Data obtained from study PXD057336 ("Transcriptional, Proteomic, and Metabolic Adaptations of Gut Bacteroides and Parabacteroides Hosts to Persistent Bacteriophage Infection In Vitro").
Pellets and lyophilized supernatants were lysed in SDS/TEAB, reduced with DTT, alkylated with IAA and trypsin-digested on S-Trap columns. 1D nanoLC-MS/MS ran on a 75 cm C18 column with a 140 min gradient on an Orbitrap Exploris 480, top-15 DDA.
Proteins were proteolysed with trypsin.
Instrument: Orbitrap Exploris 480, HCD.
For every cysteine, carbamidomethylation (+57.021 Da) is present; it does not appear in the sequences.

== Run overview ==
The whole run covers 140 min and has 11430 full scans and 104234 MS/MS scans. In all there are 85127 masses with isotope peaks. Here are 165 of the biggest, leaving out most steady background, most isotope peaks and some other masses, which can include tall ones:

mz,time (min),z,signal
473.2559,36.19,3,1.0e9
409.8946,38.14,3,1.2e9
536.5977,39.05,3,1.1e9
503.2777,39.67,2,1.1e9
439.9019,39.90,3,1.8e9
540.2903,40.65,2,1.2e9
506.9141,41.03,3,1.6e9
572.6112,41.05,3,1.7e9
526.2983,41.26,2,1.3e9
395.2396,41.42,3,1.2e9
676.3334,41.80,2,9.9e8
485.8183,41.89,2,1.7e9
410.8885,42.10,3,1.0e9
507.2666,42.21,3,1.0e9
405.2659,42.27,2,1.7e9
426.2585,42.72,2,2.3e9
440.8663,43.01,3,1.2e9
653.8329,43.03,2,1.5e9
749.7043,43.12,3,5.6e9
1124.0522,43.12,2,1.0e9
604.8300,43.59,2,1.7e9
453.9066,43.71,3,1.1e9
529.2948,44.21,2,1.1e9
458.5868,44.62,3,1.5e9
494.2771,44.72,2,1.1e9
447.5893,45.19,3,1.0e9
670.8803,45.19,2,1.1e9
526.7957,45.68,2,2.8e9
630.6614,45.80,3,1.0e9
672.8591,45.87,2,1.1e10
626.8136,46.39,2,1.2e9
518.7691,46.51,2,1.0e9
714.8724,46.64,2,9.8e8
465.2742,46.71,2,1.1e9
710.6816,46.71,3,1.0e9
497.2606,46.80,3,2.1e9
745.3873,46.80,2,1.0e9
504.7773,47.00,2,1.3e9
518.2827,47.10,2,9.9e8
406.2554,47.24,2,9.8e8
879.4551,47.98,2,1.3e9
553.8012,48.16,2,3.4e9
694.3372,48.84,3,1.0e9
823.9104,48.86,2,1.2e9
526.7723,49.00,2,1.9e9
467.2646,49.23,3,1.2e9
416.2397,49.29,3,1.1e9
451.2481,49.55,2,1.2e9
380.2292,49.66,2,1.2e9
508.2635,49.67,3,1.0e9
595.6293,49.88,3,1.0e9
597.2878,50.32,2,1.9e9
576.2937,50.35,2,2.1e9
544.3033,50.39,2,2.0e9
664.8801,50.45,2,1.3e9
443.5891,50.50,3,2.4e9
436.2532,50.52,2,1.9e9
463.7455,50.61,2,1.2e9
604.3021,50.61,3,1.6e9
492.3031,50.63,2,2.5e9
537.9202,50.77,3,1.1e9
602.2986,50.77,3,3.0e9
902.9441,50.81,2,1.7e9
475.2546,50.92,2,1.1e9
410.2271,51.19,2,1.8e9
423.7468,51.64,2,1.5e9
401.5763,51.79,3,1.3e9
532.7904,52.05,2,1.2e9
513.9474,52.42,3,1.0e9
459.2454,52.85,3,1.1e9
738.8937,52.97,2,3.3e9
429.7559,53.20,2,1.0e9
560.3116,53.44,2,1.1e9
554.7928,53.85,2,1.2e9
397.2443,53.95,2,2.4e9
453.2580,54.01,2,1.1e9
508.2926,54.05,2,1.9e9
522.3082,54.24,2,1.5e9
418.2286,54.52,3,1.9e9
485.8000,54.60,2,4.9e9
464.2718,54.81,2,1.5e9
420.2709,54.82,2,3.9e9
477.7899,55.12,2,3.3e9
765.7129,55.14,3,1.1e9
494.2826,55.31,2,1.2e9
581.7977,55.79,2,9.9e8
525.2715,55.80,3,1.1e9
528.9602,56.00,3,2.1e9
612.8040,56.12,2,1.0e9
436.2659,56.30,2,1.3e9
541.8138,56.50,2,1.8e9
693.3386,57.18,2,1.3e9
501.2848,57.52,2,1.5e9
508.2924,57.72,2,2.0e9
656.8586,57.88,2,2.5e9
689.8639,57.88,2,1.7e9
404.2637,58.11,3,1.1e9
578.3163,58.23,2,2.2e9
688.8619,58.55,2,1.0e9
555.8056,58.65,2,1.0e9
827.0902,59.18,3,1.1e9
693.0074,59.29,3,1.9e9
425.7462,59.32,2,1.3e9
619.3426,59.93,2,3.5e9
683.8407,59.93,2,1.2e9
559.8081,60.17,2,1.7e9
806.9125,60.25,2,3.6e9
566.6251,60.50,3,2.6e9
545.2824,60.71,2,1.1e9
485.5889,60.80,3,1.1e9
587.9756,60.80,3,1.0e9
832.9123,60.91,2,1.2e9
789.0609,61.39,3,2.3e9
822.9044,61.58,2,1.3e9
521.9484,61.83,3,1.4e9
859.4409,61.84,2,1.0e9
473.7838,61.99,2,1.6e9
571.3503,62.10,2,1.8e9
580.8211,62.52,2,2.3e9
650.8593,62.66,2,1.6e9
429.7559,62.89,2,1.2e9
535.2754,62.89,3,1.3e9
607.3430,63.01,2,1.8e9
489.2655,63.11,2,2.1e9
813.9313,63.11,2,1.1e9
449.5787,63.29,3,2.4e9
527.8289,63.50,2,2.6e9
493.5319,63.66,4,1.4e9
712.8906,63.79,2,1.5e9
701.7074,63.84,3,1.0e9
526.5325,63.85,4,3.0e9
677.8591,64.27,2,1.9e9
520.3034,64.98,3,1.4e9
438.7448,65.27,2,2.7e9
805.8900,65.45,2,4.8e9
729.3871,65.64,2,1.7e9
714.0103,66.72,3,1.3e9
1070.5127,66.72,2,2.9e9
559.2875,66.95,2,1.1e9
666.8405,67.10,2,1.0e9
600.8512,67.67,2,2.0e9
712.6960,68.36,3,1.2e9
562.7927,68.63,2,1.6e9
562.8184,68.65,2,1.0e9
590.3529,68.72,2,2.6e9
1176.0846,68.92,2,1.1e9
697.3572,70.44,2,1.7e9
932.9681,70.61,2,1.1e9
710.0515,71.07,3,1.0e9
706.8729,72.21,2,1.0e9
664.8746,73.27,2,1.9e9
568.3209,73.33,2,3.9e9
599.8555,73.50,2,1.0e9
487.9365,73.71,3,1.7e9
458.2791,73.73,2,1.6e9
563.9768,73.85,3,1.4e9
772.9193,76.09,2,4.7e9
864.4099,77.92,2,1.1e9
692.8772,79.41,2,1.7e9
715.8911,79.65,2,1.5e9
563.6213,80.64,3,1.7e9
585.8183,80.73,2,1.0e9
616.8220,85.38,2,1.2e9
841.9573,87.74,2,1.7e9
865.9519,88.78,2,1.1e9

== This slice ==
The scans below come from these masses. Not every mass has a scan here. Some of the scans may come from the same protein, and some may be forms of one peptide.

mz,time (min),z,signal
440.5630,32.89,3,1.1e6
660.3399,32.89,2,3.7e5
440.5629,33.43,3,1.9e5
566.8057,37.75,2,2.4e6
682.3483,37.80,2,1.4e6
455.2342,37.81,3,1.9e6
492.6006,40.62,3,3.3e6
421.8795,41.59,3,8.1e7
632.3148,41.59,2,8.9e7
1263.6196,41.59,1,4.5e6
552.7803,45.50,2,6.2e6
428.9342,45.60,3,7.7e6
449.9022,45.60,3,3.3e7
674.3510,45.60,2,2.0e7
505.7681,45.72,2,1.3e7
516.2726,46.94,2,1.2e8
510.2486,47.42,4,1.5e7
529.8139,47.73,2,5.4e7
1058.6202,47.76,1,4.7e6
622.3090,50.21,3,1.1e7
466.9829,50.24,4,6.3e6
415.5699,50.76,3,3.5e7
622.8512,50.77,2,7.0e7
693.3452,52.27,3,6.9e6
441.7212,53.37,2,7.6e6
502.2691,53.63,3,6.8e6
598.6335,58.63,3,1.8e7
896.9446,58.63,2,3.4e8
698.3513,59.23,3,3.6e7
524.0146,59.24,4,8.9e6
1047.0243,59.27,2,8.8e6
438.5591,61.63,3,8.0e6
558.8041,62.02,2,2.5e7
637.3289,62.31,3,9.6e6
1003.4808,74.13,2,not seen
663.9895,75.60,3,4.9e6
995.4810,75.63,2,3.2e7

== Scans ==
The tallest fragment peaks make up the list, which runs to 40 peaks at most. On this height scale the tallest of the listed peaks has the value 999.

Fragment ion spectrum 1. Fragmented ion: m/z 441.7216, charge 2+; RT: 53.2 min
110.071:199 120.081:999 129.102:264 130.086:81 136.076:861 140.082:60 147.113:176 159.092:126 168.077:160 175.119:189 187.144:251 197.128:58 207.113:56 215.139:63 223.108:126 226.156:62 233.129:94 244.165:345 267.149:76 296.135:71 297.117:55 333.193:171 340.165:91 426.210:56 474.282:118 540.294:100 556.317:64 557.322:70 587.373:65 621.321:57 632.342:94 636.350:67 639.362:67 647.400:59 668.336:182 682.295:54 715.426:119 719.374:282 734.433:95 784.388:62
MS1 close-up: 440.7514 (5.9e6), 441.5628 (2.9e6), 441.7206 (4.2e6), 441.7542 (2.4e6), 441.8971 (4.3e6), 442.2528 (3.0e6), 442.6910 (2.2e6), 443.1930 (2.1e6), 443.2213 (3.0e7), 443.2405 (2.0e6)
Likeliest peptide: YSDAIWK
Est. probability: 95%
Protein: DUF349 domain-containing protein (DWX27_23765, A0A3E4I2I1, Bacteroides intestinalis)
Fragment annotation:
mz,ion
129.102,y1-H2O
130.086,y1-NH3
136.076,immonium Y
147.113,y1
159.092,immonium W
223.108,a2
333.193,y2
632.342,y5
719.374,y6

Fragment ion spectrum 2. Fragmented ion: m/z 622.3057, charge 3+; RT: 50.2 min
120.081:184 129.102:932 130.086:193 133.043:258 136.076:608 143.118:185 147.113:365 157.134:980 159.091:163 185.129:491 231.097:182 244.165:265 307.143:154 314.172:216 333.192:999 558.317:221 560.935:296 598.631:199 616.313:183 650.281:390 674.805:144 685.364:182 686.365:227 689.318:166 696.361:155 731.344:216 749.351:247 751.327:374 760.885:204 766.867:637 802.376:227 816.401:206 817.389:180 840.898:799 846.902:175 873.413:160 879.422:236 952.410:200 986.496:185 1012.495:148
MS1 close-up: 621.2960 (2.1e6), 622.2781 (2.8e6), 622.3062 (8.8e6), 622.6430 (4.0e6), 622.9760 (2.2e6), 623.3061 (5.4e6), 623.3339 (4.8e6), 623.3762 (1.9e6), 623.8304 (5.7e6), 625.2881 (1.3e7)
Likeliest peptide: ALCEKAEALKDSTDWK
Est. probability: 99%
Protein: DUF349 domain-containing protein (DWX27_23765, A0A3E4I2I1, Bacteroides intestinalis)
Fragment annotation:
mz,ion
129.102,y1-H2O
130.086,y1-NH3
133.043,immonium C(cam)
147.113,y1
157.134,a2
159.091,immonium W
185.129,b2
314.172,internal-EAL
333.192,y2
560.935,y14(3+)
598.631,y15(3+)
696.361,y12(2+)
751.327,y6
760.885,y13(2+)
766.867,b14(2+)
802.376,b7
840.898,y14(2+)
873.413,b8
879.422,y7
986.496,b9

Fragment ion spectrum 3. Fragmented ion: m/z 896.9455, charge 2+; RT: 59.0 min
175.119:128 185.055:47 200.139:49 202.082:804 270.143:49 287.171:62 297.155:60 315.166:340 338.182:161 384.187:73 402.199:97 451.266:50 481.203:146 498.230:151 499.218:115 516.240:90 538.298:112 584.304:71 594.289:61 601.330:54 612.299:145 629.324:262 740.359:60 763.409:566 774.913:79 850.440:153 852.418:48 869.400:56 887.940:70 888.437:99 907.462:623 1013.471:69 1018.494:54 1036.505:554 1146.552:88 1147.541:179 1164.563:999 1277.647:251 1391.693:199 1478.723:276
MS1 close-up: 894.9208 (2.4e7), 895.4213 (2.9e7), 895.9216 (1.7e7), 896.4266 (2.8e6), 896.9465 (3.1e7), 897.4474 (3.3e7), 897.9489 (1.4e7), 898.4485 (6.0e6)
Likeliest peptide: SNISNIQEGSPQSLYR
Est. probability: 99%
Protein: DUF349 domain-containing protein (DWX27_23765, A0A3E4I2I1, Bacteroides intestinalis)
Fragment annotation:
mz,ion
175.119,y1
185.055,b2-NH3
202.082,b2
287.171,a3
297.155,b3-H2O
315.166,b3
338.182,y2
384.187,b4-H2O
402.199,b4
451.266,y3
498.230,b5-H2O
499.218,b5-NH3
516.240,b5
538.298,y4
601.330,a6
612.299,b6-NH3
629.324,b6
740.359,b7-NH3
763.409,y6
850.440,y7
869.400,b8-NH3
887.940,parent-H2O(2+)
888.437,parent-NH3(2+)
907.462,y8
1018.494,y9-H2O
1036.505,y9
1146.552,y10-H2O
1147.541,y10-NH3
1164.563,y10
1277.647,y11
1391.693,y12
1478.723,y13

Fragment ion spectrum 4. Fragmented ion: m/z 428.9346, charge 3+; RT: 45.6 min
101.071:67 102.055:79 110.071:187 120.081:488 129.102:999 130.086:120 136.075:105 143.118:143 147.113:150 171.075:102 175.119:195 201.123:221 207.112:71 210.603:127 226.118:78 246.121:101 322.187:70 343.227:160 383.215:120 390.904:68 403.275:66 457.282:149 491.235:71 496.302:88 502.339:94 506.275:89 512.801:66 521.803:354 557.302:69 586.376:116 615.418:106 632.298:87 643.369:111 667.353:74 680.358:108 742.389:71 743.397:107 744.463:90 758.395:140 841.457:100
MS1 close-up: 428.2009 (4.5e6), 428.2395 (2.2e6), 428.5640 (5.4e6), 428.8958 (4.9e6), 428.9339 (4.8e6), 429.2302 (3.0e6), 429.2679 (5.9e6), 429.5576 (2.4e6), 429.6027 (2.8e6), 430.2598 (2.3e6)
Likeliest peptide: LKADIELVKQK
Est. probability: 90%
Protein: DUF349 domain-containing protein (DWX27_23765, A0A3E4I2I1, Bacteroides intestinalis)
Fragment annotation:
mz,ion
101.071,immonium Q
102.055,immonium E
129.102,y1-H2O
130.086,y1-NH3
147.113,y1
502.339,y4
615.418,y5
744.463,y6

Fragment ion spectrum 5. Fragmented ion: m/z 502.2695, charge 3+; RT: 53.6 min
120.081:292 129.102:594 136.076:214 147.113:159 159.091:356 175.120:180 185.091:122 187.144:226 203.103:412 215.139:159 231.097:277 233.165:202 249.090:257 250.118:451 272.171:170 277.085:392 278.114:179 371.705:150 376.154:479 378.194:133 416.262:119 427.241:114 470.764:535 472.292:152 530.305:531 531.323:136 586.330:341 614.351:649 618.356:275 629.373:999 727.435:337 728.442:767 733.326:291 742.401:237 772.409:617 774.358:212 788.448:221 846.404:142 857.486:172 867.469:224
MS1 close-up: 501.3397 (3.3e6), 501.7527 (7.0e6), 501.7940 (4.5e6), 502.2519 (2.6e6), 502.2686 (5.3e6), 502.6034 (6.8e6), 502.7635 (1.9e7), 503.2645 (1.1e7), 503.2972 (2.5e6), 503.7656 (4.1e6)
Likeliest peptide: LFDHFNISAANKK
Est. probability: 90%
Protein: DUF349 domain-containing protein (DWX27_23765, A0A3E4I2I1, Bacteroides intestinalis)
Fragment annotation:
mz,ion
120.081,immonium F
129.102,y1-H2O
147.113,y1
233.165,a2
531.323,y5
618.356,y6
774.358,b6
Probable co-eluting peptide: M(ox)EVVNALGR (2+, m/z 502.76): y1 175.120, b2 277.085, b3 376.154, y4 416.262, y5 530.305, y6 629.373, y7 728.442, y8 857.486

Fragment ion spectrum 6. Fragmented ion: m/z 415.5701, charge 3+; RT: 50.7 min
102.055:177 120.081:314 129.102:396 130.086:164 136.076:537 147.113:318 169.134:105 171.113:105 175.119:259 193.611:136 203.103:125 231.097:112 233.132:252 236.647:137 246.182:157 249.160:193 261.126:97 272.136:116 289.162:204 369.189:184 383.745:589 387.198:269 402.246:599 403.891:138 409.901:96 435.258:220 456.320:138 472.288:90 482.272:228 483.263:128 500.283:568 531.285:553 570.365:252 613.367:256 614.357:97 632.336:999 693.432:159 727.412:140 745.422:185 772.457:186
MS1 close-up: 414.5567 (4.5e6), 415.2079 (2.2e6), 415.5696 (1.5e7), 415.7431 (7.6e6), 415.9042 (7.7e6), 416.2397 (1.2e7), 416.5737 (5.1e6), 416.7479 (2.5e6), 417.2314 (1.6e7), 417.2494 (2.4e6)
Likeliest peptide: KGNSLLTELNR
Est. probability: 99%
Protein: DUF349 domain-containing protein (DWX27_23765, A0A3E4I2I1, Bacteroides intestinalis)
Fragment annotation:
mz,ion
102.055,immonium E
175.119,y1
203.103,internal-TE-CO
231.097,internal-TE
272.136,y2-NH3
289.162,y2
369.189,b4-H2O
387.198,b4
402.246,y3
472.288,a5
482.272,b5-H2O
500.283,b5
531.285,y4
613.367,b6
632.336,y5
727.412,y6-H2O
745.422,y6

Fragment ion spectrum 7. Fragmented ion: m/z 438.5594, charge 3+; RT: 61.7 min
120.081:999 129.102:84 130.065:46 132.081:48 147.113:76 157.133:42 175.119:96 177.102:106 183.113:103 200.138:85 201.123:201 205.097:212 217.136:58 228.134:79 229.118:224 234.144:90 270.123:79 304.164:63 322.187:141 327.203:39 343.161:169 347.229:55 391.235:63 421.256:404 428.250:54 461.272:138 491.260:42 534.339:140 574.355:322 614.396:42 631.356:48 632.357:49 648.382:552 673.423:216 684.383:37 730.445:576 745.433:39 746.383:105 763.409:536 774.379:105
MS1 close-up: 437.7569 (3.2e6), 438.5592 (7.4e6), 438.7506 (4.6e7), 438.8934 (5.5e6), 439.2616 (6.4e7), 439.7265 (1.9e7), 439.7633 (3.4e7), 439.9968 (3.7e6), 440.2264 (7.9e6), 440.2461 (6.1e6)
Likeliest peptide: EWNSIGHVPFK
Est. probability: 90%
Protein: DUF349 domain-containing protein (DWX27_23765, A0A3E4I2I1, Bacteroides intestinalis)
Fragment annotation:
mz,ion
120.081,immonium F
129.102,y1-H2O
147.113,y1
391.235,y3
491.260,y9-NH3(2+)
684.383,y6
Probable co-eluting peptide: FGVINISK (2+, m/z 439.26): b2 205.097, y2 234.144, b3 304.164, y3 347.229, y4 461.272, y5 574.355, y6 673.423, y7 730.445

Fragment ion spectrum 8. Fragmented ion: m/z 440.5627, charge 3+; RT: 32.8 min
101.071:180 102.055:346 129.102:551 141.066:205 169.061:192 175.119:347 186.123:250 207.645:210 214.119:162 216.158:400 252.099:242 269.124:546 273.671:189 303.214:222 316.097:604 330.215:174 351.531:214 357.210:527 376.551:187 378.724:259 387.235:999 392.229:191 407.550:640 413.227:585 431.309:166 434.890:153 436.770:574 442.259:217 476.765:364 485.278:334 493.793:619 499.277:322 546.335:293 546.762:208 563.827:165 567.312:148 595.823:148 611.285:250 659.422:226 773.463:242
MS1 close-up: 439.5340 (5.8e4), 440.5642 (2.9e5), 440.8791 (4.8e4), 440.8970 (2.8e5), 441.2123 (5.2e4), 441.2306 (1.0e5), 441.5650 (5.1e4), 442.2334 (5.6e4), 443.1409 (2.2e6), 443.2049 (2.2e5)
Likeliest peptide: EGM(ox)NVNLDKKR
Est. probability: 99%
Protein: DUF349 domain-containing protein (DWX27_23765, A0A3E4I2I1, Bacteroides intestinalis)
Fragment annotation:
mz,ion
102.055,a1
169.061,b2-H2O
175.119,y1
186.123,internal-NV-CO
207.645,y3-NH3(2+)
214.119,internal-NV
216.158,y3(2+)
273.671,y4(2+)
303.214,y2
316.097,b3-H2O
330.215,y5(2+)
378.724,y6-NH3(2+)
387.235,y6(2+)
431.309,y3
434.890,parent-NH3(3+)
436.770,y7(2+)
485.278,y8-NH3(2+)
493.793,y8(2+)
546.335,y4
567.312,y9(2+)
595.823,y10(2+)
659.422,y5
773.463,y6

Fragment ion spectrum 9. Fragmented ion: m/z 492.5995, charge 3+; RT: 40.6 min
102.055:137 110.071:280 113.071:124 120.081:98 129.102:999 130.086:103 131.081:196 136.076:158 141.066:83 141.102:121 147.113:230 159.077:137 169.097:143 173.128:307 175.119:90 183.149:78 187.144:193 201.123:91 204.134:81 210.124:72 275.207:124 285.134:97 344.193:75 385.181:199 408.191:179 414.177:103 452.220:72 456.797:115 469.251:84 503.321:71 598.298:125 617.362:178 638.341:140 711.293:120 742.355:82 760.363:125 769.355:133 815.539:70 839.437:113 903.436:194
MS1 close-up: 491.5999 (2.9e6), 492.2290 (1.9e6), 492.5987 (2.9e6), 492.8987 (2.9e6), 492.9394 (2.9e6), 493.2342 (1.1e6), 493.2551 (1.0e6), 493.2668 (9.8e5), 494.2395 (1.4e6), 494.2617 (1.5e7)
Likeliest peptide: SLKEGMNVNLDKK
Est. probability: 99%
Protein: DUF349 domain-containing protein (DWX27_23765, A0A3E4I2I1, Bacteroides intestinalis)
Fragment annotation:
mz,ion
102.055,immonium E
129.102,y1-H2O
130.086,y1-NH3
147.113,y1
173.128,a2
201.123,b2
275.207,y2
503.321,y4
617.362,y5
638.341,y11(2+)
742.355,b7-H2O
760.363,b7

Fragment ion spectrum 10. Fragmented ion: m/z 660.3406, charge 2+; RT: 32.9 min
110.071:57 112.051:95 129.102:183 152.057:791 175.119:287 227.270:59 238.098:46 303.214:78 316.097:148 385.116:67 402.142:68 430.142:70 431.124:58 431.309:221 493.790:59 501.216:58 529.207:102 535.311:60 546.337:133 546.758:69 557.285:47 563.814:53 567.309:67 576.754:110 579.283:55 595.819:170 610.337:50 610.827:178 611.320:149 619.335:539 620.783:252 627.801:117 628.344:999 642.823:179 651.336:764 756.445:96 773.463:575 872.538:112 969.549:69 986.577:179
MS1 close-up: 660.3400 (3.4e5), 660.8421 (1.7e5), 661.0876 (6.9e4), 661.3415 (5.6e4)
Same neutral mass as scan 8, in a different charge state and at about the same time. Recurring here: scan 8's y1, y2, y3, y4, y6, y8(2+), y9(2+) and y10(2+).
Likeliest peptide: EGM(ox)NVNLDKKR
Est. probability: 99%
Protein: DUF349 domain-containing protein (DWX27_23765, A0A3E4I2I1, Bacteroides intestinalis)
Fragment annotation:
mz,ion
175.119,y1
303.214,y2
316.097,b3-H2O
430.142,b4-H2O
431.124,b4-NH3
431.309,y3
493.790,y8(2+)
529.207,b5-H2O
535.311,y9-CH4SO(2+)
546.337,y4
567.309,y9(2+)
595.819,y10(2+)
628.344,parent-CH4SO(2+)
651.336,parent-H2O(2+)
773.463,y6
872.538,y7
969.549,y8-NH3
986.577,y8

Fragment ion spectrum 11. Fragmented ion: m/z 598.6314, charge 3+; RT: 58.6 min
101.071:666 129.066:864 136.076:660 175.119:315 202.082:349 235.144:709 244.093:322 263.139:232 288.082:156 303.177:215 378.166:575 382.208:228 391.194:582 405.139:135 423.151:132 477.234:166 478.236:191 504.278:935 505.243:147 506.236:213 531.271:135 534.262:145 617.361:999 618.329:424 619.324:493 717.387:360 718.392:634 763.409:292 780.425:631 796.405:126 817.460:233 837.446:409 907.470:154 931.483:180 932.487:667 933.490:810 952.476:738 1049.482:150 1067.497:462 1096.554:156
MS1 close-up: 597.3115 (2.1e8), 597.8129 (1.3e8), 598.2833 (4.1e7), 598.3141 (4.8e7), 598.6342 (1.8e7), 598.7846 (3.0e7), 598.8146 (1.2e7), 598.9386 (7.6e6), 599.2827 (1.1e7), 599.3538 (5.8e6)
Likeliest peptide: SNISNIQEGSPQSLYR as its M+1 isotope
Est. probability: 55%
Other contenders: QDVGALWENYLISER as its M+1 isotope (20%); none of these (25%)
Protein: DUF349 domain-containing protein (DWX27_23765, A0A3E4I2I1, Bacteroides intestinalis), if the peptide is right
Fragment annotation for the first candidate:
mz,ion
101.071,immonium Q
136.076,immonium Y
175.119,y1
202.082,b2
382.208,y6(2+)
531.271,y14(3+)
763.409,y6
796.405,y14(2+)
907.470,y8

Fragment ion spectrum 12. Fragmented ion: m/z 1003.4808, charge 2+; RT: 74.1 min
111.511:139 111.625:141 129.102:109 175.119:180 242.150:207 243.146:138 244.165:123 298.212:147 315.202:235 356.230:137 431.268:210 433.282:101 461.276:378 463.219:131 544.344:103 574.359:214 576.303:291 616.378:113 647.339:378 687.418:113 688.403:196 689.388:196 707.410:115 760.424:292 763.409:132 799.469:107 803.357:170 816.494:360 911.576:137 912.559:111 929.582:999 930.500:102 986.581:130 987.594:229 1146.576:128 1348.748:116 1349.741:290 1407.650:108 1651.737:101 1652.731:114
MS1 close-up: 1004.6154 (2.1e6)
Likeliest peptide: LGAIDENM(ox)DTNEATQLVR
Est. probability: 90%
Protein: DUF349 domain-containing protein (DWX27_23765, A0A3E4I2I1, Bacteroides intestinalis)
Fragment annotation:
mz,ion
175.119,y1
242.150,b3
616.378,y5
687.418,y6
930.500,y8
1146.576,y10
1407.650,y12
1651.737,y14
1652.731,y14 13C

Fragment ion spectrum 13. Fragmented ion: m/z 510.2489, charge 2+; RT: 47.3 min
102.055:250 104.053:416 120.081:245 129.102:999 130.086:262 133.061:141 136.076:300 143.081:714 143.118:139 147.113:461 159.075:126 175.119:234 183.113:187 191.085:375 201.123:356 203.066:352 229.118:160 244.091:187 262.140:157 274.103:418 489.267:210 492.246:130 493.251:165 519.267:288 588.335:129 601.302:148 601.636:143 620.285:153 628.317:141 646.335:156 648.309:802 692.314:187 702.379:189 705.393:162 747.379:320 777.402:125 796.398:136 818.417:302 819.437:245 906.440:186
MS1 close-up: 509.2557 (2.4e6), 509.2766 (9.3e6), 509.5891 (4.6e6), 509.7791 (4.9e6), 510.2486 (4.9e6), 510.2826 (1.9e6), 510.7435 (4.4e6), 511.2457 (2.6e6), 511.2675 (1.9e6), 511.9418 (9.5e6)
Likeliest peptide: EGMNVNLDK
Est. probability: 90%
Protein: DUF349 domain-containing protein (DWX27_23765, A0A3E4I2I1, Bacteroides intestinalis)
Fragment annotation:
mz,ion
102.055,a1
104.053,immonium M
129.102,y1-H2O
130.086,y1-NH3
147.113,y1
159.075,a2
262.140,y2
489.267,y4
588.335,y5
702.379,y6
Probable co-eluting peptide: SDAVEASWR (2+, m/z 510.74): y1 175.119, b2 203.066, b3 274.103, y4 519.267, y5 648.309, y6 747.379, y7 818.417

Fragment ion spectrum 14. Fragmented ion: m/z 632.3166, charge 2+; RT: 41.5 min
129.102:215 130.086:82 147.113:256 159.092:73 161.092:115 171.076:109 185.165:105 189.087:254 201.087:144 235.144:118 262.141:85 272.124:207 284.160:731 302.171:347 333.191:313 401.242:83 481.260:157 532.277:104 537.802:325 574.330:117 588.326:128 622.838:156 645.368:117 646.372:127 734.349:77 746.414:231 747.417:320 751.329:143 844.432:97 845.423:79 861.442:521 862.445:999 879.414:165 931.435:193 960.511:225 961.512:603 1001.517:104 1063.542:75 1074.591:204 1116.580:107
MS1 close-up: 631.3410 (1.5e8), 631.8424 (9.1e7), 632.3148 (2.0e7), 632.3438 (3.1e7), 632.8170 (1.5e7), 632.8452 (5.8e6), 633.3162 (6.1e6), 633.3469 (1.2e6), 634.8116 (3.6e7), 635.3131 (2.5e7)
Against scan 2, the neutral mass is about 601.28 Da lighter. The peaks in common include scan 2's y1, y2, y6 and y7.
Likeliest peptide: AEALKDSTDWK
Est. probability: 99%
Protein: DUF349 domain-containing protein (DWX27_23765, A0A3E4I2I1, Bacteroides intestinalis)
Fragment annotation:
mz,ion
129.102,y1-H2O
130.086,y1-NH3
147.113,y1
159.092,immonium W
201.087,b2
272.124,b3
333.191,y2
532.277,y9(2+)
751.329,y6
879.414,y7
931.435,b9
1063.542,y9
Probable co-eluting peptide: STLVDTAGRVDK (2+, m/z 631.34): b2 189.087, y2 262.141, b3 302.171, b4 401.242, y5 574.330, y6 645.368, y7 746.414, y8 861.442, y9 960.511

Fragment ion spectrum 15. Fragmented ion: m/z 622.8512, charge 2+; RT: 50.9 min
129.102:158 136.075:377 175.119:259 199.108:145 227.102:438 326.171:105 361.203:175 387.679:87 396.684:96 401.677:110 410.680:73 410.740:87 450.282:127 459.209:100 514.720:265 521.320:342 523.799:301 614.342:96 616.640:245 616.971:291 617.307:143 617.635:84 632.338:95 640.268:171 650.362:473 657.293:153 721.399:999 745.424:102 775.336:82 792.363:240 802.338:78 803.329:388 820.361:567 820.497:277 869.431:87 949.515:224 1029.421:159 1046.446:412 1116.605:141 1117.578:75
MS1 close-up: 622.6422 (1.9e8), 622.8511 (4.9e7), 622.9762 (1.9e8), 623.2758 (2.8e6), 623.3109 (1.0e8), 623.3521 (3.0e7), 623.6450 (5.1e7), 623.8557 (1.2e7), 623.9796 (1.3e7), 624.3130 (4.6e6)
Same neutral mass as scan 6, at another charge and at about the same time. The peaks in common include scan 6's y1, y5 and y6.
Likeliest peptide: KGNSLLTELNR
Est. probability: 90%
Protein: DUF349 domain-containing protein (DWX27_23765, A0A3E4I2I1, Bacteroides intestinalis)
Fragment annotation:
mz,ion
175.119,y1
614.342,parent-NH3(2+)
632.338,y5
745.424,y6
1116.605,y10
Probable co-eluting peptide: QADREGYPEVAEAFKR (3+, m/z 622.64): y3 450.282, y4 521.320, y5 650.362, b6 657.293, y6 721.399, b7 820.361, y8 949.515

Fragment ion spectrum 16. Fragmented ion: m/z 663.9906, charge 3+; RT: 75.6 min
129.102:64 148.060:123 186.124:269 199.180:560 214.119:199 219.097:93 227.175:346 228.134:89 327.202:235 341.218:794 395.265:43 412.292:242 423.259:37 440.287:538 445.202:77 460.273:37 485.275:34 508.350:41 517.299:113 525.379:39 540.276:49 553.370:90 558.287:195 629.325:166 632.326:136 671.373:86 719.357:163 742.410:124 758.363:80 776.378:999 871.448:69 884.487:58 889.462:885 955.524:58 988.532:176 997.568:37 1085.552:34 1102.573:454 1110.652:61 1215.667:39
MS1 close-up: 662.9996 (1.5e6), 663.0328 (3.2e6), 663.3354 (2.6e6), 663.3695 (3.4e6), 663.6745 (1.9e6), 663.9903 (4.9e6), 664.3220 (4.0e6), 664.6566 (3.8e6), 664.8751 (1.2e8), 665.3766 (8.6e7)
Likeliest peptide: LGAIDENMDTNEATQLVR
Est. probability: 60%
Other contenders: none of these (40%)
Protein: DUF349 domain-containing protein (DWX27_23765, A0A3E4I2I1, Bacteroides intestinalis), if the peptide is right
Fragment annotation: none made
Probable co-eluting peptide: IINVLGSDGKLAE (2+, m/z 664.87): y1 148.060, y2 219.097, b2 227.175, b3 341.218, b4 440.287, y4 460.273, y5 517.299, b5 553.370, y6 632.326, y7 719.357, y8 776.378, y9 889.462, y10 988.532, b10 997.568, y11 1102.573, b11 1110.652

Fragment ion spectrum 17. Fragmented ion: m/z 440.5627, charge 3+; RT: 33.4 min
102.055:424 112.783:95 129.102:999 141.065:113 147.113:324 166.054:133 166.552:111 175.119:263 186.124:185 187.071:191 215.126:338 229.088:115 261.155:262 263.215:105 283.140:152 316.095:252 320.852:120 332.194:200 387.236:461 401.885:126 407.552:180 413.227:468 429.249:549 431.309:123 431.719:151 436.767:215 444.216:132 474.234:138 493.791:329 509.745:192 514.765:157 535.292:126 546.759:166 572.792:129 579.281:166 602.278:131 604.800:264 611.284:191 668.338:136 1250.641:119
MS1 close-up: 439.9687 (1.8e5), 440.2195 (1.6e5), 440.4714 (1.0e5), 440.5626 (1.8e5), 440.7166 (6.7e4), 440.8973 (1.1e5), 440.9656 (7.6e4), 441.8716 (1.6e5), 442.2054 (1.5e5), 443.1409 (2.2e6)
Same precursor as scan 8. Recurring here: scan 8's y1, y3, y6(2+), y7(2+) and y8(2+).
Likeliest peptide: EGM(ox)NVNLDKKR
Est. probability: 99%
Protein: DUF349 domain-containing protein (DWX27_23765, A0A3E4I2I1, Bacteroides intestinalis)
Fragment annotation:
mz,ion
102.055,a1
175.119,y1
187.071,b2
316.095,b3-H2O
387.236,y6(2+)
431.309,y3
436.767,y7(2+)
493.791,y8(2+)

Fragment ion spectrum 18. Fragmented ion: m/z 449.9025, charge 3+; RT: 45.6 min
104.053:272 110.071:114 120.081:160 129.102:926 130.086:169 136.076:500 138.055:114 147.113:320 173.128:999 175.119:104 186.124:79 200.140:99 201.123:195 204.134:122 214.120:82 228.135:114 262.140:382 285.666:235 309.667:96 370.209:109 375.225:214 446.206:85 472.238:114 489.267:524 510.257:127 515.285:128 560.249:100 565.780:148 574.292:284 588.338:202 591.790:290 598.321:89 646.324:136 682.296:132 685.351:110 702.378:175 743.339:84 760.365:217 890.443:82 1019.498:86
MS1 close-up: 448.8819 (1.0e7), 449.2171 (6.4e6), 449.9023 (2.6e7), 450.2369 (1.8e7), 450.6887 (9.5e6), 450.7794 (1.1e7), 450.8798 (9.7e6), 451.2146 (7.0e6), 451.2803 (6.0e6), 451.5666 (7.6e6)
Relative to scan 9, the neutral mass is about 128.09 Da lighter. Recurring here: that scan's b2, b7 and y1. Shifted by that mass, divided by the ion's charge: that scan's y4 to 375.225 (y3 here), y5 to 489.267 (y4 here), y11(2+) to 574.292 (y10(2+) here).
Likeliest peptide: SLKEGMNVNLDK
Est. probability: 99%
Protein: DUF349 domain-containing protein (DWX27_23765, A0A3E4I2I1, Bacteroides intestinalis)
Fragment annotation:
mz,ion
104.053,immonium M
129.102,y1-H2O
130.086,y1-NH3
147.113,y1
173.128,a2
186.124,internal-NV-CO
200.140,internal-NL-CO
201.123,b2
214.120,internal-NV
228.135,internal-NL
262.140,y2
285.666,y5-H2O(2+)
375.225,y3
446.206,internal-KEGM
472.238,y4-NH3
489.267,y4
515.285,b5
565.780,y10-NH3(2+)
574.292,y10(2+)
588.338,y5
646.324,b6
685.351,y6-NH3
702.378,y6
743.339,b7-NH3
760.365,b7
890.443,y8
1019.498,y9

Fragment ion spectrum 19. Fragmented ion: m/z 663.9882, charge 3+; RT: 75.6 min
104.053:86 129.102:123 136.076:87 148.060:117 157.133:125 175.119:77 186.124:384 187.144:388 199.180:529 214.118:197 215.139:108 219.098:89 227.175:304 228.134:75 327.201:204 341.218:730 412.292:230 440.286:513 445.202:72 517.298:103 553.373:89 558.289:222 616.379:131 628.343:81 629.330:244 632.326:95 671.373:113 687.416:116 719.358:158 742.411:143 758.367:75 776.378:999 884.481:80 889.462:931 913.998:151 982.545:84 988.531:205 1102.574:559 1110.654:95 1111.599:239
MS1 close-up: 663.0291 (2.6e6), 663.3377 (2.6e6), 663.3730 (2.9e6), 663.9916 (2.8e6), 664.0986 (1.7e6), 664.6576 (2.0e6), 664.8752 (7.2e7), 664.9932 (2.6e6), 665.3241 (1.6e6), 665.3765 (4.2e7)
Relative to scan 12, the neutral mass is about 16.00 Da lighter. Shared peaks include that scan's y1, y5 and y6.
Likeliest peptide: LGAIDENMDTNEATQLVR
Est. probability: 60%
Other contenders: none of these (40%)
Protein: DUF349 domain-containing protein (DWX27_23765, A0A3E4I2I1, Bacteroides intestinalis), if the peptide is right
Fragment annotation:
mz,ion
104.053,immonium M
175.119,y1
616.379,y5
687.416,y6
Probable co-eluting peptide: IINVLGSDGKLAE (2+, m/z 664.87): y1 148.060, y2 219.098, b2 227.175, b3 341.218, b4 440.286, y5 517.298, b5 553.373, y6 632.326, y7 719.358, y8 776.378, y9 889.462, y10 988.531, y11 1102.574, b11 1110.654

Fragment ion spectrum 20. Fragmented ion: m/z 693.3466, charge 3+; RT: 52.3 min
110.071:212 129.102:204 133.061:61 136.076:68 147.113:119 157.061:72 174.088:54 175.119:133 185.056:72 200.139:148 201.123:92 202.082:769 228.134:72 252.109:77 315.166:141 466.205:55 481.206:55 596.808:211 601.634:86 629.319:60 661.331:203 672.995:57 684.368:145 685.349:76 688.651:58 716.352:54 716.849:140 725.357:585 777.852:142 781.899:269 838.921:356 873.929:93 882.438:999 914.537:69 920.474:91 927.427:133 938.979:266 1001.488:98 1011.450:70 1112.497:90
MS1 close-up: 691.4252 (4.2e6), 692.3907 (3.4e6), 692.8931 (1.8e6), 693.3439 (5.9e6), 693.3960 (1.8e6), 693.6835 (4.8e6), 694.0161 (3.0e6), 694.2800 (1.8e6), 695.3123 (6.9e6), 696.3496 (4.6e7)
Compared with scan 3, this peptide measures about 285.14 Da heavier. The peaks in common include that scan's b2, b3, b6 and y1.
Likeliest peptide: SNISNIQEGSPQSLYRER
Est. probability: 90%
Protein: DUF349 domain-containing protein (DWX27_23765, A0A3E4I2I1, Bacteroides intestinalis)
Fragment annotation:
mz,ion
136.076,immonium Y
174.088,a2
175.119,y1
185.056,b2-NH3
200.139,internal-NI-CO
201.123,internal-IS
202.082,b2
228.134,internal-NI
315.166,b3
596.808,y10(2+)
629.319,b6
661.331,y11(2+)
716.352,y12-H2O(2+)
716.849,y12-NH3(2+)
725.357,y12(2+)
781.899,y13(2+)
838.921,y14(2+)
873.929,y15-NH3(2+)
882.438,y15(2+)
938.979,y16(2+)

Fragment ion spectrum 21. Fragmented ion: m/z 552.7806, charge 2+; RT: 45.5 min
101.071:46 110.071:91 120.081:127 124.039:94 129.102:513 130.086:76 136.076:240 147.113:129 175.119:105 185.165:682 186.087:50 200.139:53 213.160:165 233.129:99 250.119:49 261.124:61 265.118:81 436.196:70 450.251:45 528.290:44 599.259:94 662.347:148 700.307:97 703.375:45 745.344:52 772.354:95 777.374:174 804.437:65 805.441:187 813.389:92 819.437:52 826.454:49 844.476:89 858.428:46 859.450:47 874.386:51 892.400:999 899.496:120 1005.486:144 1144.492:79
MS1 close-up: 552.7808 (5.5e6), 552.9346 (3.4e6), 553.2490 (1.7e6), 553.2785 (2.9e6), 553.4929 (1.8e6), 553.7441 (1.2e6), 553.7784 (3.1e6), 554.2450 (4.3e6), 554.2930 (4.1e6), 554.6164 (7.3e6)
Likeliest peptide: VIDDSIRSAE
Est. probability: 90%
Protein: DUF349 domain-containing protein (DWX27_23765, A0A3E4I2I1, Bacteroides intestinalis)
Fragment annotation:
mz,ion
185.165,a2
213.160,b2
662.347,y6
777.374,y7
874.386,y8-H2O
892.400,y8
1005.486,y9

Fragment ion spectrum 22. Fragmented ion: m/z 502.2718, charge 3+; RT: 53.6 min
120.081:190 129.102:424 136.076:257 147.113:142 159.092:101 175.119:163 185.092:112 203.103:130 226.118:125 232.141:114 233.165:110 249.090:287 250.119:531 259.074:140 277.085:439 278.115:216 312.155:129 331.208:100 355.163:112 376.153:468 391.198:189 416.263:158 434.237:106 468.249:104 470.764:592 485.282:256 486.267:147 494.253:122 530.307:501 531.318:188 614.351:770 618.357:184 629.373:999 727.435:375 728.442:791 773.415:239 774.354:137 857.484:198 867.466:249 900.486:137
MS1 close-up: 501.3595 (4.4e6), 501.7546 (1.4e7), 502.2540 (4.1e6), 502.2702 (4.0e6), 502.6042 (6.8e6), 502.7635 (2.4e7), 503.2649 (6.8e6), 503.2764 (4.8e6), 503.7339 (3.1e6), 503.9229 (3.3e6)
The same precursor as scan 5 and at about the same time. Shared peaks include that scan's b6, y1, y5 and y6.
Likeliest peptide: LFDHFNISAANKK
Est. probability: 90%
Protein: DUF349 domain-containing protein (DWX27_23765, A0A3E4I2I1, Bacteroides intestinalis)
Fragment annotation:
mz,ion
120.081,immonium F
129.102,y1-H2O
147.113,y1
233.165,a2
531.318,y5
618.357,y6
774.354,b6
Probable co-eluting peptide: M(ox)EVVNALGR (2+, m/z 502.76): y1 175.119, y2 232.141, b2 277.085, b3 376.153, y4 416.263, y5 530.307, y6 629.373, y7 728.442, y8 857.484

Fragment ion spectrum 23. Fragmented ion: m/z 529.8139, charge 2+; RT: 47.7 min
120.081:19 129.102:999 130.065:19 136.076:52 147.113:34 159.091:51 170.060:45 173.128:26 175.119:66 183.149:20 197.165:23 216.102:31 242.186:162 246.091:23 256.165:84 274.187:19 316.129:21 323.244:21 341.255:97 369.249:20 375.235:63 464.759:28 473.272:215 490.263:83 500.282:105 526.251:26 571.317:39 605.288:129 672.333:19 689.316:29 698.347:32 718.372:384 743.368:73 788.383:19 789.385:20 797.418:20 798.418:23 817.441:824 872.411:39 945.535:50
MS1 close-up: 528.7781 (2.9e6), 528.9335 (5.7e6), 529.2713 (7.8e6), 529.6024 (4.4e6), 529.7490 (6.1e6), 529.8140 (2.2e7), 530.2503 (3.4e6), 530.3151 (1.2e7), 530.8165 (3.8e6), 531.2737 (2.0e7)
Likeliest peptide: IKVIDDSIR
Est. probability: 99%
Protein: DUF349 domain-containing protein (DWX27_23765, A0A3E4I2I1, Bacteroides intestinalis)
Fragment annotation:
mz,ion
175.119,y1
242.186,b2
323.244,b3-H2O
341.255,b3
375.235,y3
464.759,y8-NH3(2+)
473.272,y8(2+)
490.263,y4
605.288,y5
718.372,y6
817.441,y7
945.535,y8
Probable co-eluting peptide: KPTDGAAGVVYYTDK (3+, m/z 528.93): y1 147.113, y4 526.251, y5 689.316, b8 698.347, y6 788.383, b9 797.418

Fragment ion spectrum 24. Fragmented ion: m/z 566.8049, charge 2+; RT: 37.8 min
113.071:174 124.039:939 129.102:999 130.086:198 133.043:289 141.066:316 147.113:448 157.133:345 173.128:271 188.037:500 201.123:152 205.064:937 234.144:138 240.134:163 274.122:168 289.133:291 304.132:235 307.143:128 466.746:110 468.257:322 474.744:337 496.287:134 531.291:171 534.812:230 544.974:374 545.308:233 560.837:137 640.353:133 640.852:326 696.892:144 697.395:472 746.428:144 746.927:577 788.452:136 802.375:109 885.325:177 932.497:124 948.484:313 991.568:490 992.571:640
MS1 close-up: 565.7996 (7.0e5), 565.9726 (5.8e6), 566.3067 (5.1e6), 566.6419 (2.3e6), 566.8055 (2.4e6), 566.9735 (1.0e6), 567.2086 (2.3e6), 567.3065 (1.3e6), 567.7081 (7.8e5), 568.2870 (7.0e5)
Compared with scan 2, this peptide measures about 732.30 Da lighter. Recurring here: scan 2's b7 and y1. Shifted by that mass, divided by the ion's charge: scan 2's y14(2+) to 474.744 (y8(2+) here).
Likeliest peptide: ALCEKAEALK
Est. probability: 99%
Protein: DUF349 domain-containing protein (DWX27_23765, A0A3E4I2I1, Bacteroides intestinalis)
Fragment annotation:
mz,ion
129.102,y1-H2O
130.086,y1-NH3
133.043,immonium C(cam)
147.113,y1
157.133,a2
474.744,y8(2+)
531.291,y9(2+)
788.452,y7
802.375,b7
948.484,y8

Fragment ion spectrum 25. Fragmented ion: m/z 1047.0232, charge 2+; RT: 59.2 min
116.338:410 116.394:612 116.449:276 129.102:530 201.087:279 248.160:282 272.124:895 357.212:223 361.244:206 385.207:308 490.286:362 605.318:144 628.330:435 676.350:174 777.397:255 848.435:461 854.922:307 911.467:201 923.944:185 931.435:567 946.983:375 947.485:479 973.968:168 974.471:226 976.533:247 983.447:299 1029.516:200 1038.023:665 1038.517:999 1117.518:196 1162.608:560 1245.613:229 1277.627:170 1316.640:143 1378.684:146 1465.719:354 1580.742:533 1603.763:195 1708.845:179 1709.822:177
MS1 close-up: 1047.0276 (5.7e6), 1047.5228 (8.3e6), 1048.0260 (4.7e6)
Against scan 14, the neutral mass is about 829.41 Da heavier. Recurring here: that scan's b2, b3 and b9. Shifted by that mass, divided by the ion's charge: scan 14's y1 to 976.533 (y9 here), y2 to 1162.608 (y10 here), y6 to 1580.742 (y14 here), y7 to 1708.845 (y15 here), y9(2+) to 946.983 (y17(2+) here).
Likeliest peptide: AEALKDSTDWKATADELTK
Est. probability: 99%
Protein: DUF349 domain-containing protein (DWX27_23765, A0A3E4I2I1, Bacteroides intestinalis)
Fragment annotation:
mz,ion
129.102,y1-H2O
201.087,b2
248.160,y2
272.124,b3
357.212,a4
361.244,y3
385.207,b4
490.286,y4
605.318,y5
628.330,b6
676.350,y6
777.397,y7
848.435,y8
854.922,y15(2+)
911.467,y16(2+)
931.435,b9
946.983,y17(2+)
947.485,y17(2+) 13C
973.968,b18(2+)
974.471,b18(2+) 13C
976.533,y9
1038.023,parent-H2O(2+)
1038.517,parent-NH3(2+)
1117.518,b10
1162.608,y10
1245.613,b11
1277.627,y11
1316.640,b12
1378.684,y12
1465.719,y13
1580.742,y14
1603.763,b15
1708.845,y15

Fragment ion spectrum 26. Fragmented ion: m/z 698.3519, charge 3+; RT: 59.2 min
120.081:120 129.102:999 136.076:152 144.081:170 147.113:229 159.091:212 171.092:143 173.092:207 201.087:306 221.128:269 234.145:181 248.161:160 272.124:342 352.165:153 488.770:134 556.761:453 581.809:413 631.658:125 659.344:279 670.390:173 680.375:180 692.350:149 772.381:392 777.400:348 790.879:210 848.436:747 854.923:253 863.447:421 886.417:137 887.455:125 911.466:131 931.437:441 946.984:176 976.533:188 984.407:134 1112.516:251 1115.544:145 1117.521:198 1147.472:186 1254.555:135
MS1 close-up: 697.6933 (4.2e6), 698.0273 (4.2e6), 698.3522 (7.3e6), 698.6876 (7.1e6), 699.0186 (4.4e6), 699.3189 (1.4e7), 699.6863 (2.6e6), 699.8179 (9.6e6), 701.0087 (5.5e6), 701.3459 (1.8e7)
Same neutral mass as scan 25, at another charge and at about the same time. Shared peaks include that scan's b10, y2, y7, y8, y9, y15(2+), y16(2+) and y17(2+).
Likeliest peptide: AEALKDSTDWKATADELTK
Est. probability: 99%
Protein: DUF349 domain-containing protein (DWX27_23765, A0A3E4I2I1, Bacteroides intestinalis)
Fragment annotation:
mz,ion
129.102,y1-H2O
147.113,y1
159.091,immonium W
173.092,a2
201.087,b2
248.161,y2
272.124,b3
488.770,y9(2+)
581.809,y10(2+)
631.658,y17(3+)
692.350,parent-H2O(3+)
777.400,y7
790.879,y14(2+)
848.436,y8
854.923,y15(2+)
911.466,y16(2+)
931.437,b9
946.984,y17(2+)
976.533,y9
1117.521,b10

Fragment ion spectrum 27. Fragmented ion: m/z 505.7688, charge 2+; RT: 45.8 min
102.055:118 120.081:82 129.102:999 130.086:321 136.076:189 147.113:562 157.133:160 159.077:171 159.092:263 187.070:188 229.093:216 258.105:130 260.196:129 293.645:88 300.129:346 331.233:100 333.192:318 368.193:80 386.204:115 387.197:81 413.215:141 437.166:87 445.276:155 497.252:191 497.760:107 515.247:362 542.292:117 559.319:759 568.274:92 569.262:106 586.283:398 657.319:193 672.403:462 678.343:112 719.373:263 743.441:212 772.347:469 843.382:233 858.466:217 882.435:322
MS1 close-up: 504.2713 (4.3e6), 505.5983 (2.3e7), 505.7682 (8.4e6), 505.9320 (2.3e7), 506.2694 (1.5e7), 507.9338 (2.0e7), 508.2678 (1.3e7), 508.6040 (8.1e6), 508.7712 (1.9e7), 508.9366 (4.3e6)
Against scan 1, the neutral mass is about 128.09 Da heavier. Recurring here: scan 1's y1, y2 and y6.
Likeliest peptide: KYSDAIWK
Est. probability: 99%
Protein: DUF349 domain-containing protein (DWX27_23765, A0A3E4I2I1, Bacteroides intestinalis)
Fragment annotation:
mz,ion
129.102,y1-H2O
130.086,y1-NH3
136.076,immonium Y
147.113,y1
159.092,immonium W
333.192,y2
437.166,internal-YSDA
497.252,parent-NH3(2+)
678.343,b6
719.373,y6
882.435,y7
Probable co-eluting peptide: KEQEAADALNNAIK (3+, m/z 505.60): y2 260.196, y3 331.233, b3 386.204, y4 445.276, b4 515.247, y5 559.319, b5 586.283, b6 657.319, y6 672.403, y7 743.441, b7 772.347, b8 843.382, y8 858.466

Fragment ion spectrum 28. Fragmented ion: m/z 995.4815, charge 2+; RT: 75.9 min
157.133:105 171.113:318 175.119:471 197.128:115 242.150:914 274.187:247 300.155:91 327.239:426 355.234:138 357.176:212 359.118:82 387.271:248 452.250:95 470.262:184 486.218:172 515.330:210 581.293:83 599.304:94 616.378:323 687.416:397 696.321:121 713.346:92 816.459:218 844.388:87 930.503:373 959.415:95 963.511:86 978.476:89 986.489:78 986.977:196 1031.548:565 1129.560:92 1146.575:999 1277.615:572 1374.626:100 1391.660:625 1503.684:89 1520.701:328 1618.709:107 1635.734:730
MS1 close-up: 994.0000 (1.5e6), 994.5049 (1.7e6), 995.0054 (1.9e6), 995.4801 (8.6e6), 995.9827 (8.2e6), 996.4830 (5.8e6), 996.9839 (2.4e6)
Relative to scan 12, the neutral mass is about 16.00 Da lighter. The peaks in common include that scan's b3, y1, y5, y6, y8 and y10. Moved by the same mass: scan 12's y12 to 1391.660, y14 to 1635.734.
Likeliest peptide: LGAIDENMDTNEATQLVR
Est. probability: 99%
Protein: DUF349 domain-containing protein (DWX27_23765, A0A3E4I2I1, Bacteroides intestinalis)
Fragment annotation:
mz,ion
171.113,b2
175.119,y1
242.150,b3
274.187,y2
300.155,internal-AID
327.239,a4
355.234,b4
357.176,internal-GAID
359.118,internal-DEN
387.271,y3
452.250,b5-H2O
470.262,b5
515.330,y4
581.293,b6-H2O
599.304,b6
616.378,y5
687.416,y6
713.346,b7
816.459,y7
844.388,b8
930.503,y8
959.415,b9
986.977,parent-NH3(2+)
1031.548,y9
1146.575,y10
1277.615,y11
1374.626,y12-NH3
1391.660,y12
1503.684,y13-NH3
1520.701,y13
1618.709,y14-NH3
1635.734,y14

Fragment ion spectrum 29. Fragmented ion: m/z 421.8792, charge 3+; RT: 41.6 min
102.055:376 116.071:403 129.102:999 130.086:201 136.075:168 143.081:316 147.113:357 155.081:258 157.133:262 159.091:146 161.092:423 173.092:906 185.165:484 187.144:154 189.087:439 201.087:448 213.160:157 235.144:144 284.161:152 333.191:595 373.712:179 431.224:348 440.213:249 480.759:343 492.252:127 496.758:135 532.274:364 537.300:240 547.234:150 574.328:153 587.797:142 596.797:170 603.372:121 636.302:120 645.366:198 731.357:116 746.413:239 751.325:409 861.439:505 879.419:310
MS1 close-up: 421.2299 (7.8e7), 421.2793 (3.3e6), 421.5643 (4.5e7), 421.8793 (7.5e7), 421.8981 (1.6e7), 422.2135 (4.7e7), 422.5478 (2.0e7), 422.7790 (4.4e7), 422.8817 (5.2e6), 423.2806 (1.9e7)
Same neutral mass as scan 14, in a different charge state and at about the same time. Recurring here: scan 14's b2, y1, y2, y6, y7 and y9(2+).
Likeliest peptide: AEALKDSTDWK
Est. probability: 99%
Protein: DUF349 domain-containing protein (DWX27_23765, A0A3E4I2I1, Bacteroides intestinalis)
Fragment annotation:
mz,ion
102.055,immonium E
129.102,y1-H2O
130.086,y1-NH3
147.113,y1
159.091,immonium W
173.092,a2
201.087,b2
333.191,y2
440.213,y7(2+)
496.758,y8(2+)
532.274,y9(2+)
596.797,y10(2+)
636.302,y5
751.325,y6
879.419,y7
Probable co-eluting peptide: STLVDTAGRVDK (3+, m/z 421.23): b2 189.087, y5 574.328, y6 645.366, y7 746.413, y8 861.439

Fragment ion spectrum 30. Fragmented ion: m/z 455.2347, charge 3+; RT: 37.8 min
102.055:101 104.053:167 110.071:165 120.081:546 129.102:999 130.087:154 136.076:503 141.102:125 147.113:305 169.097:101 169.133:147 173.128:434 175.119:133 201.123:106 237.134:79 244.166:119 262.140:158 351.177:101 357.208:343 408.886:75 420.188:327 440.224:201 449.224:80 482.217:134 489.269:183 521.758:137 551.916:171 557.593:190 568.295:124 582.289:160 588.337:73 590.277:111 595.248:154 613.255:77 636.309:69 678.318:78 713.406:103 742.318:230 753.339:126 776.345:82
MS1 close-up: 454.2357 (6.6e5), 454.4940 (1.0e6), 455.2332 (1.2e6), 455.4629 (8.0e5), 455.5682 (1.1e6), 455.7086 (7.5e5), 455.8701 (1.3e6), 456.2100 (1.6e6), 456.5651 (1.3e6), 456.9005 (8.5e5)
Against scan 18, this peptide measures about 16.00 Da heavier. Recurring here: scan 18's b2, y1, y2, y4 and y5. Shifted by that mass, divided by the ion's charge: scan 18's y10(2+) to 582.289.
Likeliest peptide: SLKEGM(ox)NVNLDK
Est. probability: 90%
Protein: DUF349 domain-containing protein (DWX27_23765, A0A3E4I2I1, Bacteroides intestinalis)
Fragment annotation:
mz,ion
102.055,immonium E
104.053,immonium M
129.102,y1-H2O
130.087,y1-NH3
147.113,y1
173.128,a2
201.123,b2
262.140,y2
489.269,y4
582.289,y10(2+)
588.337,y5

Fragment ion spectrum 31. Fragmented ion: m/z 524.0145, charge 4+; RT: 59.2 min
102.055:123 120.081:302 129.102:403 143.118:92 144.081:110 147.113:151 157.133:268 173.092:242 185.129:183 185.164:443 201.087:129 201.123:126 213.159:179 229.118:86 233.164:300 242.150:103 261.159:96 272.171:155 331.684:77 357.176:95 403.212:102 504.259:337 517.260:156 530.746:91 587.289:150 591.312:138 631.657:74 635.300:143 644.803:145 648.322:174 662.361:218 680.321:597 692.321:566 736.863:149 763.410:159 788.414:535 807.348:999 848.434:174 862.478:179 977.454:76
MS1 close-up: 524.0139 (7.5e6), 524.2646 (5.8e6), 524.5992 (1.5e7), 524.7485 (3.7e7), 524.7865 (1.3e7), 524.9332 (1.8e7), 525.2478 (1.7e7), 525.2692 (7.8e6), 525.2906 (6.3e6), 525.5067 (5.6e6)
Same neutral mass as scan 26, in a different charge state and at about the same time. Shared peaks include scan 26's b2, y1, y8 and y17(3+).
Likeliest peptide: AEALKDSTDWKATADELTK
Est. probability: 60%
Other contenders: none of these (40%)
Protein: DUF349 domain-containing protein (DWX27_23765, A0A3E4I2I1, Bacteroides intestinalis), if the peptide is right
Fragment annotation:
mz,ion
102.055,immonium E
129.102,y1-H2O
147.113,y1
173.092,a2
201.087,b2
631.657,y17(3+)
848.434,y8

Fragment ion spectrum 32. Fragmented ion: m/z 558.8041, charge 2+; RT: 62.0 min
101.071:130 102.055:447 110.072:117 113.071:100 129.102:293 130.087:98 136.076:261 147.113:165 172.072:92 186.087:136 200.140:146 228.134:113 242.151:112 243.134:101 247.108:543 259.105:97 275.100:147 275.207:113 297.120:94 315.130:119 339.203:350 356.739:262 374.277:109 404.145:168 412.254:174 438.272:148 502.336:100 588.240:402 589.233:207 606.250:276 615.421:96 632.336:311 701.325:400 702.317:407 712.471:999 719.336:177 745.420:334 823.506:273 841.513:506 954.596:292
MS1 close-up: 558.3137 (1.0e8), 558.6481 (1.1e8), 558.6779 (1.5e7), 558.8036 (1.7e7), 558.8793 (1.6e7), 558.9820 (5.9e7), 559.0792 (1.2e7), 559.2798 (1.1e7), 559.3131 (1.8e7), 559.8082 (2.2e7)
Relative to scan 6, this peptide measures about 128.09 Da lighter. Shared peaks include that scan's y5 and y6. Moved by the same mass: scan 6's b4 to 259.105 (b3 here).
Likeliest peptide: GNSLLTELNR
Est. probability: 90%
Protein: DUF349 domain-containing protein (DWX27_23765, A0A3E4I2I1, Bacteroides intestinalis)
Fragment annotation:
mz,ion
102.055,immonium E
172.072,b2
259.105,b3
632.336,y5
745.420,y6
Probable co-eluting peptide: QYEANIIEPLQVKK (3+, m/z 558.31): y1 147.113, y2 275.207, y3 374.277, y4 502.336, b5 606.250, y5 615.421, y6 712.471, b6 719.336, y7 841.513, y8 954.596

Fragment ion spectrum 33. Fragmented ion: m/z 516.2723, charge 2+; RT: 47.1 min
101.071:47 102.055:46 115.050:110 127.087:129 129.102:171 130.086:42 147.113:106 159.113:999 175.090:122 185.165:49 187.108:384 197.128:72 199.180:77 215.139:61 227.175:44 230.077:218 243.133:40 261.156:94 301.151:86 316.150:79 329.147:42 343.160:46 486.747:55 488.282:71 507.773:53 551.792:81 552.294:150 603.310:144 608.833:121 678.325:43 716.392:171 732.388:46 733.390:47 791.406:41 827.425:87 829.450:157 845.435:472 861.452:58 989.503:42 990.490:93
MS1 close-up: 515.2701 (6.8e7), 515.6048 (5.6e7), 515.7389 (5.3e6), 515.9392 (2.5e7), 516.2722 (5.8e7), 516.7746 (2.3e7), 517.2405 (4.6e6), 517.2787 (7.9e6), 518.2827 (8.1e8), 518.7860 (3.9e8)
Likeliest peptide: SVEIDNLNK
Est. probability: 99%
Protein: DUF349 domain-containing protein (DWX27_23765, A0A3E4I2I1, Bacteroides intestinalis)
Fragment annotation:
mz,ion
102.055,immonium E
129.102,y1-H2O
130.086,y1-NH3
147.113,y1
159.113,a2
187.108,b2
215.139,internal-EI-CO
230.077,internal-DN
243.133,internal-EI
261.156,y2
316.150,b3
343.160,internal-IDN
488.282,y4
603.310,y5
716.392,y6
827.425,y7-H2O
845.435,y7

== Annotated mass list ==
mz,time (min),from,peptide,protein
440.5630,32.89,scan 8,EGM(ox)NVNLDKKR,DUF349 domain-containing protein (A0A3E4I2I1)
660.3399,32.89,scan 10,EGM(ox)NVNLDKKR,DUF349 domain-containing protein (A0A3E4I2I1)
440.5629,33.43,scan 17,EGM(ox)NVNLDKKR,DUF349 domain-containing protein (A0A3E4I2I1)
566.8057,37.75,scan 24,ALCEKAEALK,DUF349 domain-containing protein (A0A3E4I2I1)
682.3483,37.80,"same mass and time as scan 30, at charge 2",SLKEGM(ox)NVNLDK,DUF349 domain-containing protein (A0A3E4I2I1)
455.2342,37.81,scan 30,SLKEGM(ox)NVNLDK,DUF349 domain-containing protein (A0A3E4I2I1)
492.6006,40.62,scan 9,SLKEGMNVNLDKK,DUF349 domain-containing protein (A0A3E4I2I1)
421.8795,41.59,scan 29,AEALKDSTDWK,DUF349 domain-containing protein (A0A3E4I2I1)
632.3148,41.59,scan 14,AEALKDSTDWK,DUF349 domain-containing protein (A0A3E4I2I1)
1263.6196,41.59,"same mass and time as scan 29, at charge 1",AEALKDSTDWK,DUF349 domain-containing protein (A0A3E4I2I1)
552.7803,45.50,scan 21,VIDDSIRSAE,DUF349 domain-containing protein (A0A3E4I2I1)
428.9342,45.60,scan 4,LKADIELVKQK,DUF349 domain-containing protein (A0A3E4I2I1)
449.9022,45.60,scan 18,SLKEGMNVNLDK,DUF349 domain-containing protein (A0A3E4I2I1)
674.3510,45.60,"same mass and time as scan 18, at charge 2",SLKEGMNVNLDK,DUF349 domain-containing protein (A0A3E4I2I1)
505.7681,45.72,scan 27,KYSDAIWK,DUF349 domain-containing protein (A0A3E4I2I1)
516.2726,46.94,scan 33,SVEIDNLNK,DUF349 domain-containing protein (A0A3E4I2I1)
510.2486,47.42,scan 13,EGMNVNLDK,DUF349 domain-containing protein (A0A3E4I2I1)
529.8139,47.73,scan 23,IKVIDDSIR,DUF349 domain-containing protein (A0A3E4I2I1)
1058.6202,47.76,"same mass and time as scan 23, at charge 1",IKVIDDSIR,DUF349 domain-containing protein (A0A3E4I2I1)
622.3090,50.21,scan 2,ALCEKAEALKDSTDWK,DUF349 domain-containing protein (A0A3E4I2I1)
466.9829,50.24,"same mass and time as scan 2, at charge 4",ALCEKAEALKDSTDWK,DUF349 domain-containing protein (A0A3E4I2I1)
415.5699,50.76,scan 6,KGNSLLTELNR,DUF349 domain-containing protein (A0A3E4I2I1)
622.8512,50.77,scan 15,KGNSLLTELNR,DUF349 domain-containing protein (A0A3E4I2I1)
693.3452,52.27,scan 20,SNISNIQEGSPQSLYRER,DUF349 domain-containing protein (A0A3E4I2I1)
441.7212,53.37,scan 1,YSDAIWK,DUF349 domain-containing protein (A0A3E4I2I1)
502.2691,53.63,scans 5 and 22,LFDHFNISAANKK,DUF349 domain-containing protein (A0A3E4I2I1)
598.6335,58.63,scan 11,SNISNIQEGSPQSLYR as its M+1 isotope (uncertain),"DUF349 domain-containing protein (A0A3E4I2I1), if the peptide is right"
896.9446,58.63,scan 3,SNISNIQEGSPQSLYR,DUF349 domain-containing protein (A0A3E4I2I1)
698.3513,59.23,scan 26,AEALKDSTDWKATADELTK,DUF349 domain-containing protein (A0A3E4I2I1)
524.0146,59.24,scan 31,AEALKDSTDWKATADELTK (uncertain),"DUF349 domain-containing protein (A0A3E4I2I1), if the peptide is right"
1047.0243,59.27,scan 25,AEALKDSTDWKATADELTK,DUF349 domain-containing protein (A0A3E4I2I1)
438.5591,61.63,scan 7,EWNSIGHVPFK,DUF349 domain-containing protein (A0A3E4I2I1)
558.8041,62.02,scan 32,GNSLLTELNR,DUF349 domain-containing protein (A0A3E4I2I1)
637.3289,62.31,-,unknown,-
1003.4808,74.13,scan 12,LGAIDENM(ox)DTNEATQLVR,DUF349 domain-containing protein (A0A3E4I2I1)
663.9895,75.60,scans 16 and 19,LGAIDENMDTNEATQLVR (uncertain),"DUF349 domain-containing protein (A0A3E4I2I1), if the peptide is right"
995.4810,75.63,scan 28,LGAIDENMDTNEATQLVR,DUF349 domain-containing protein (A0A3E4I2I1)

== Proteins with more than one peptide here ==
- Scans 1, 2, 3, 4, 5, 6, 7, 8, 9, 10, 12, 13, 14, 15, 17, 18, 20, 21, 22, 23, 24, 25, 26, 27, 28, 29, 30, 32 and 33: 21 peptides of DUF349 domain-containing protein (DWX27_23765, A0A3E4I2I1, Bacteroides intestinalis). These scans cover residues 372-409, 423-430, 452-460, 468-485, 490-500, 516-528, 534-551, 581-591 and 596-618 of its 618 residues. Scans 11, 16, 19 and 31 may belong here too.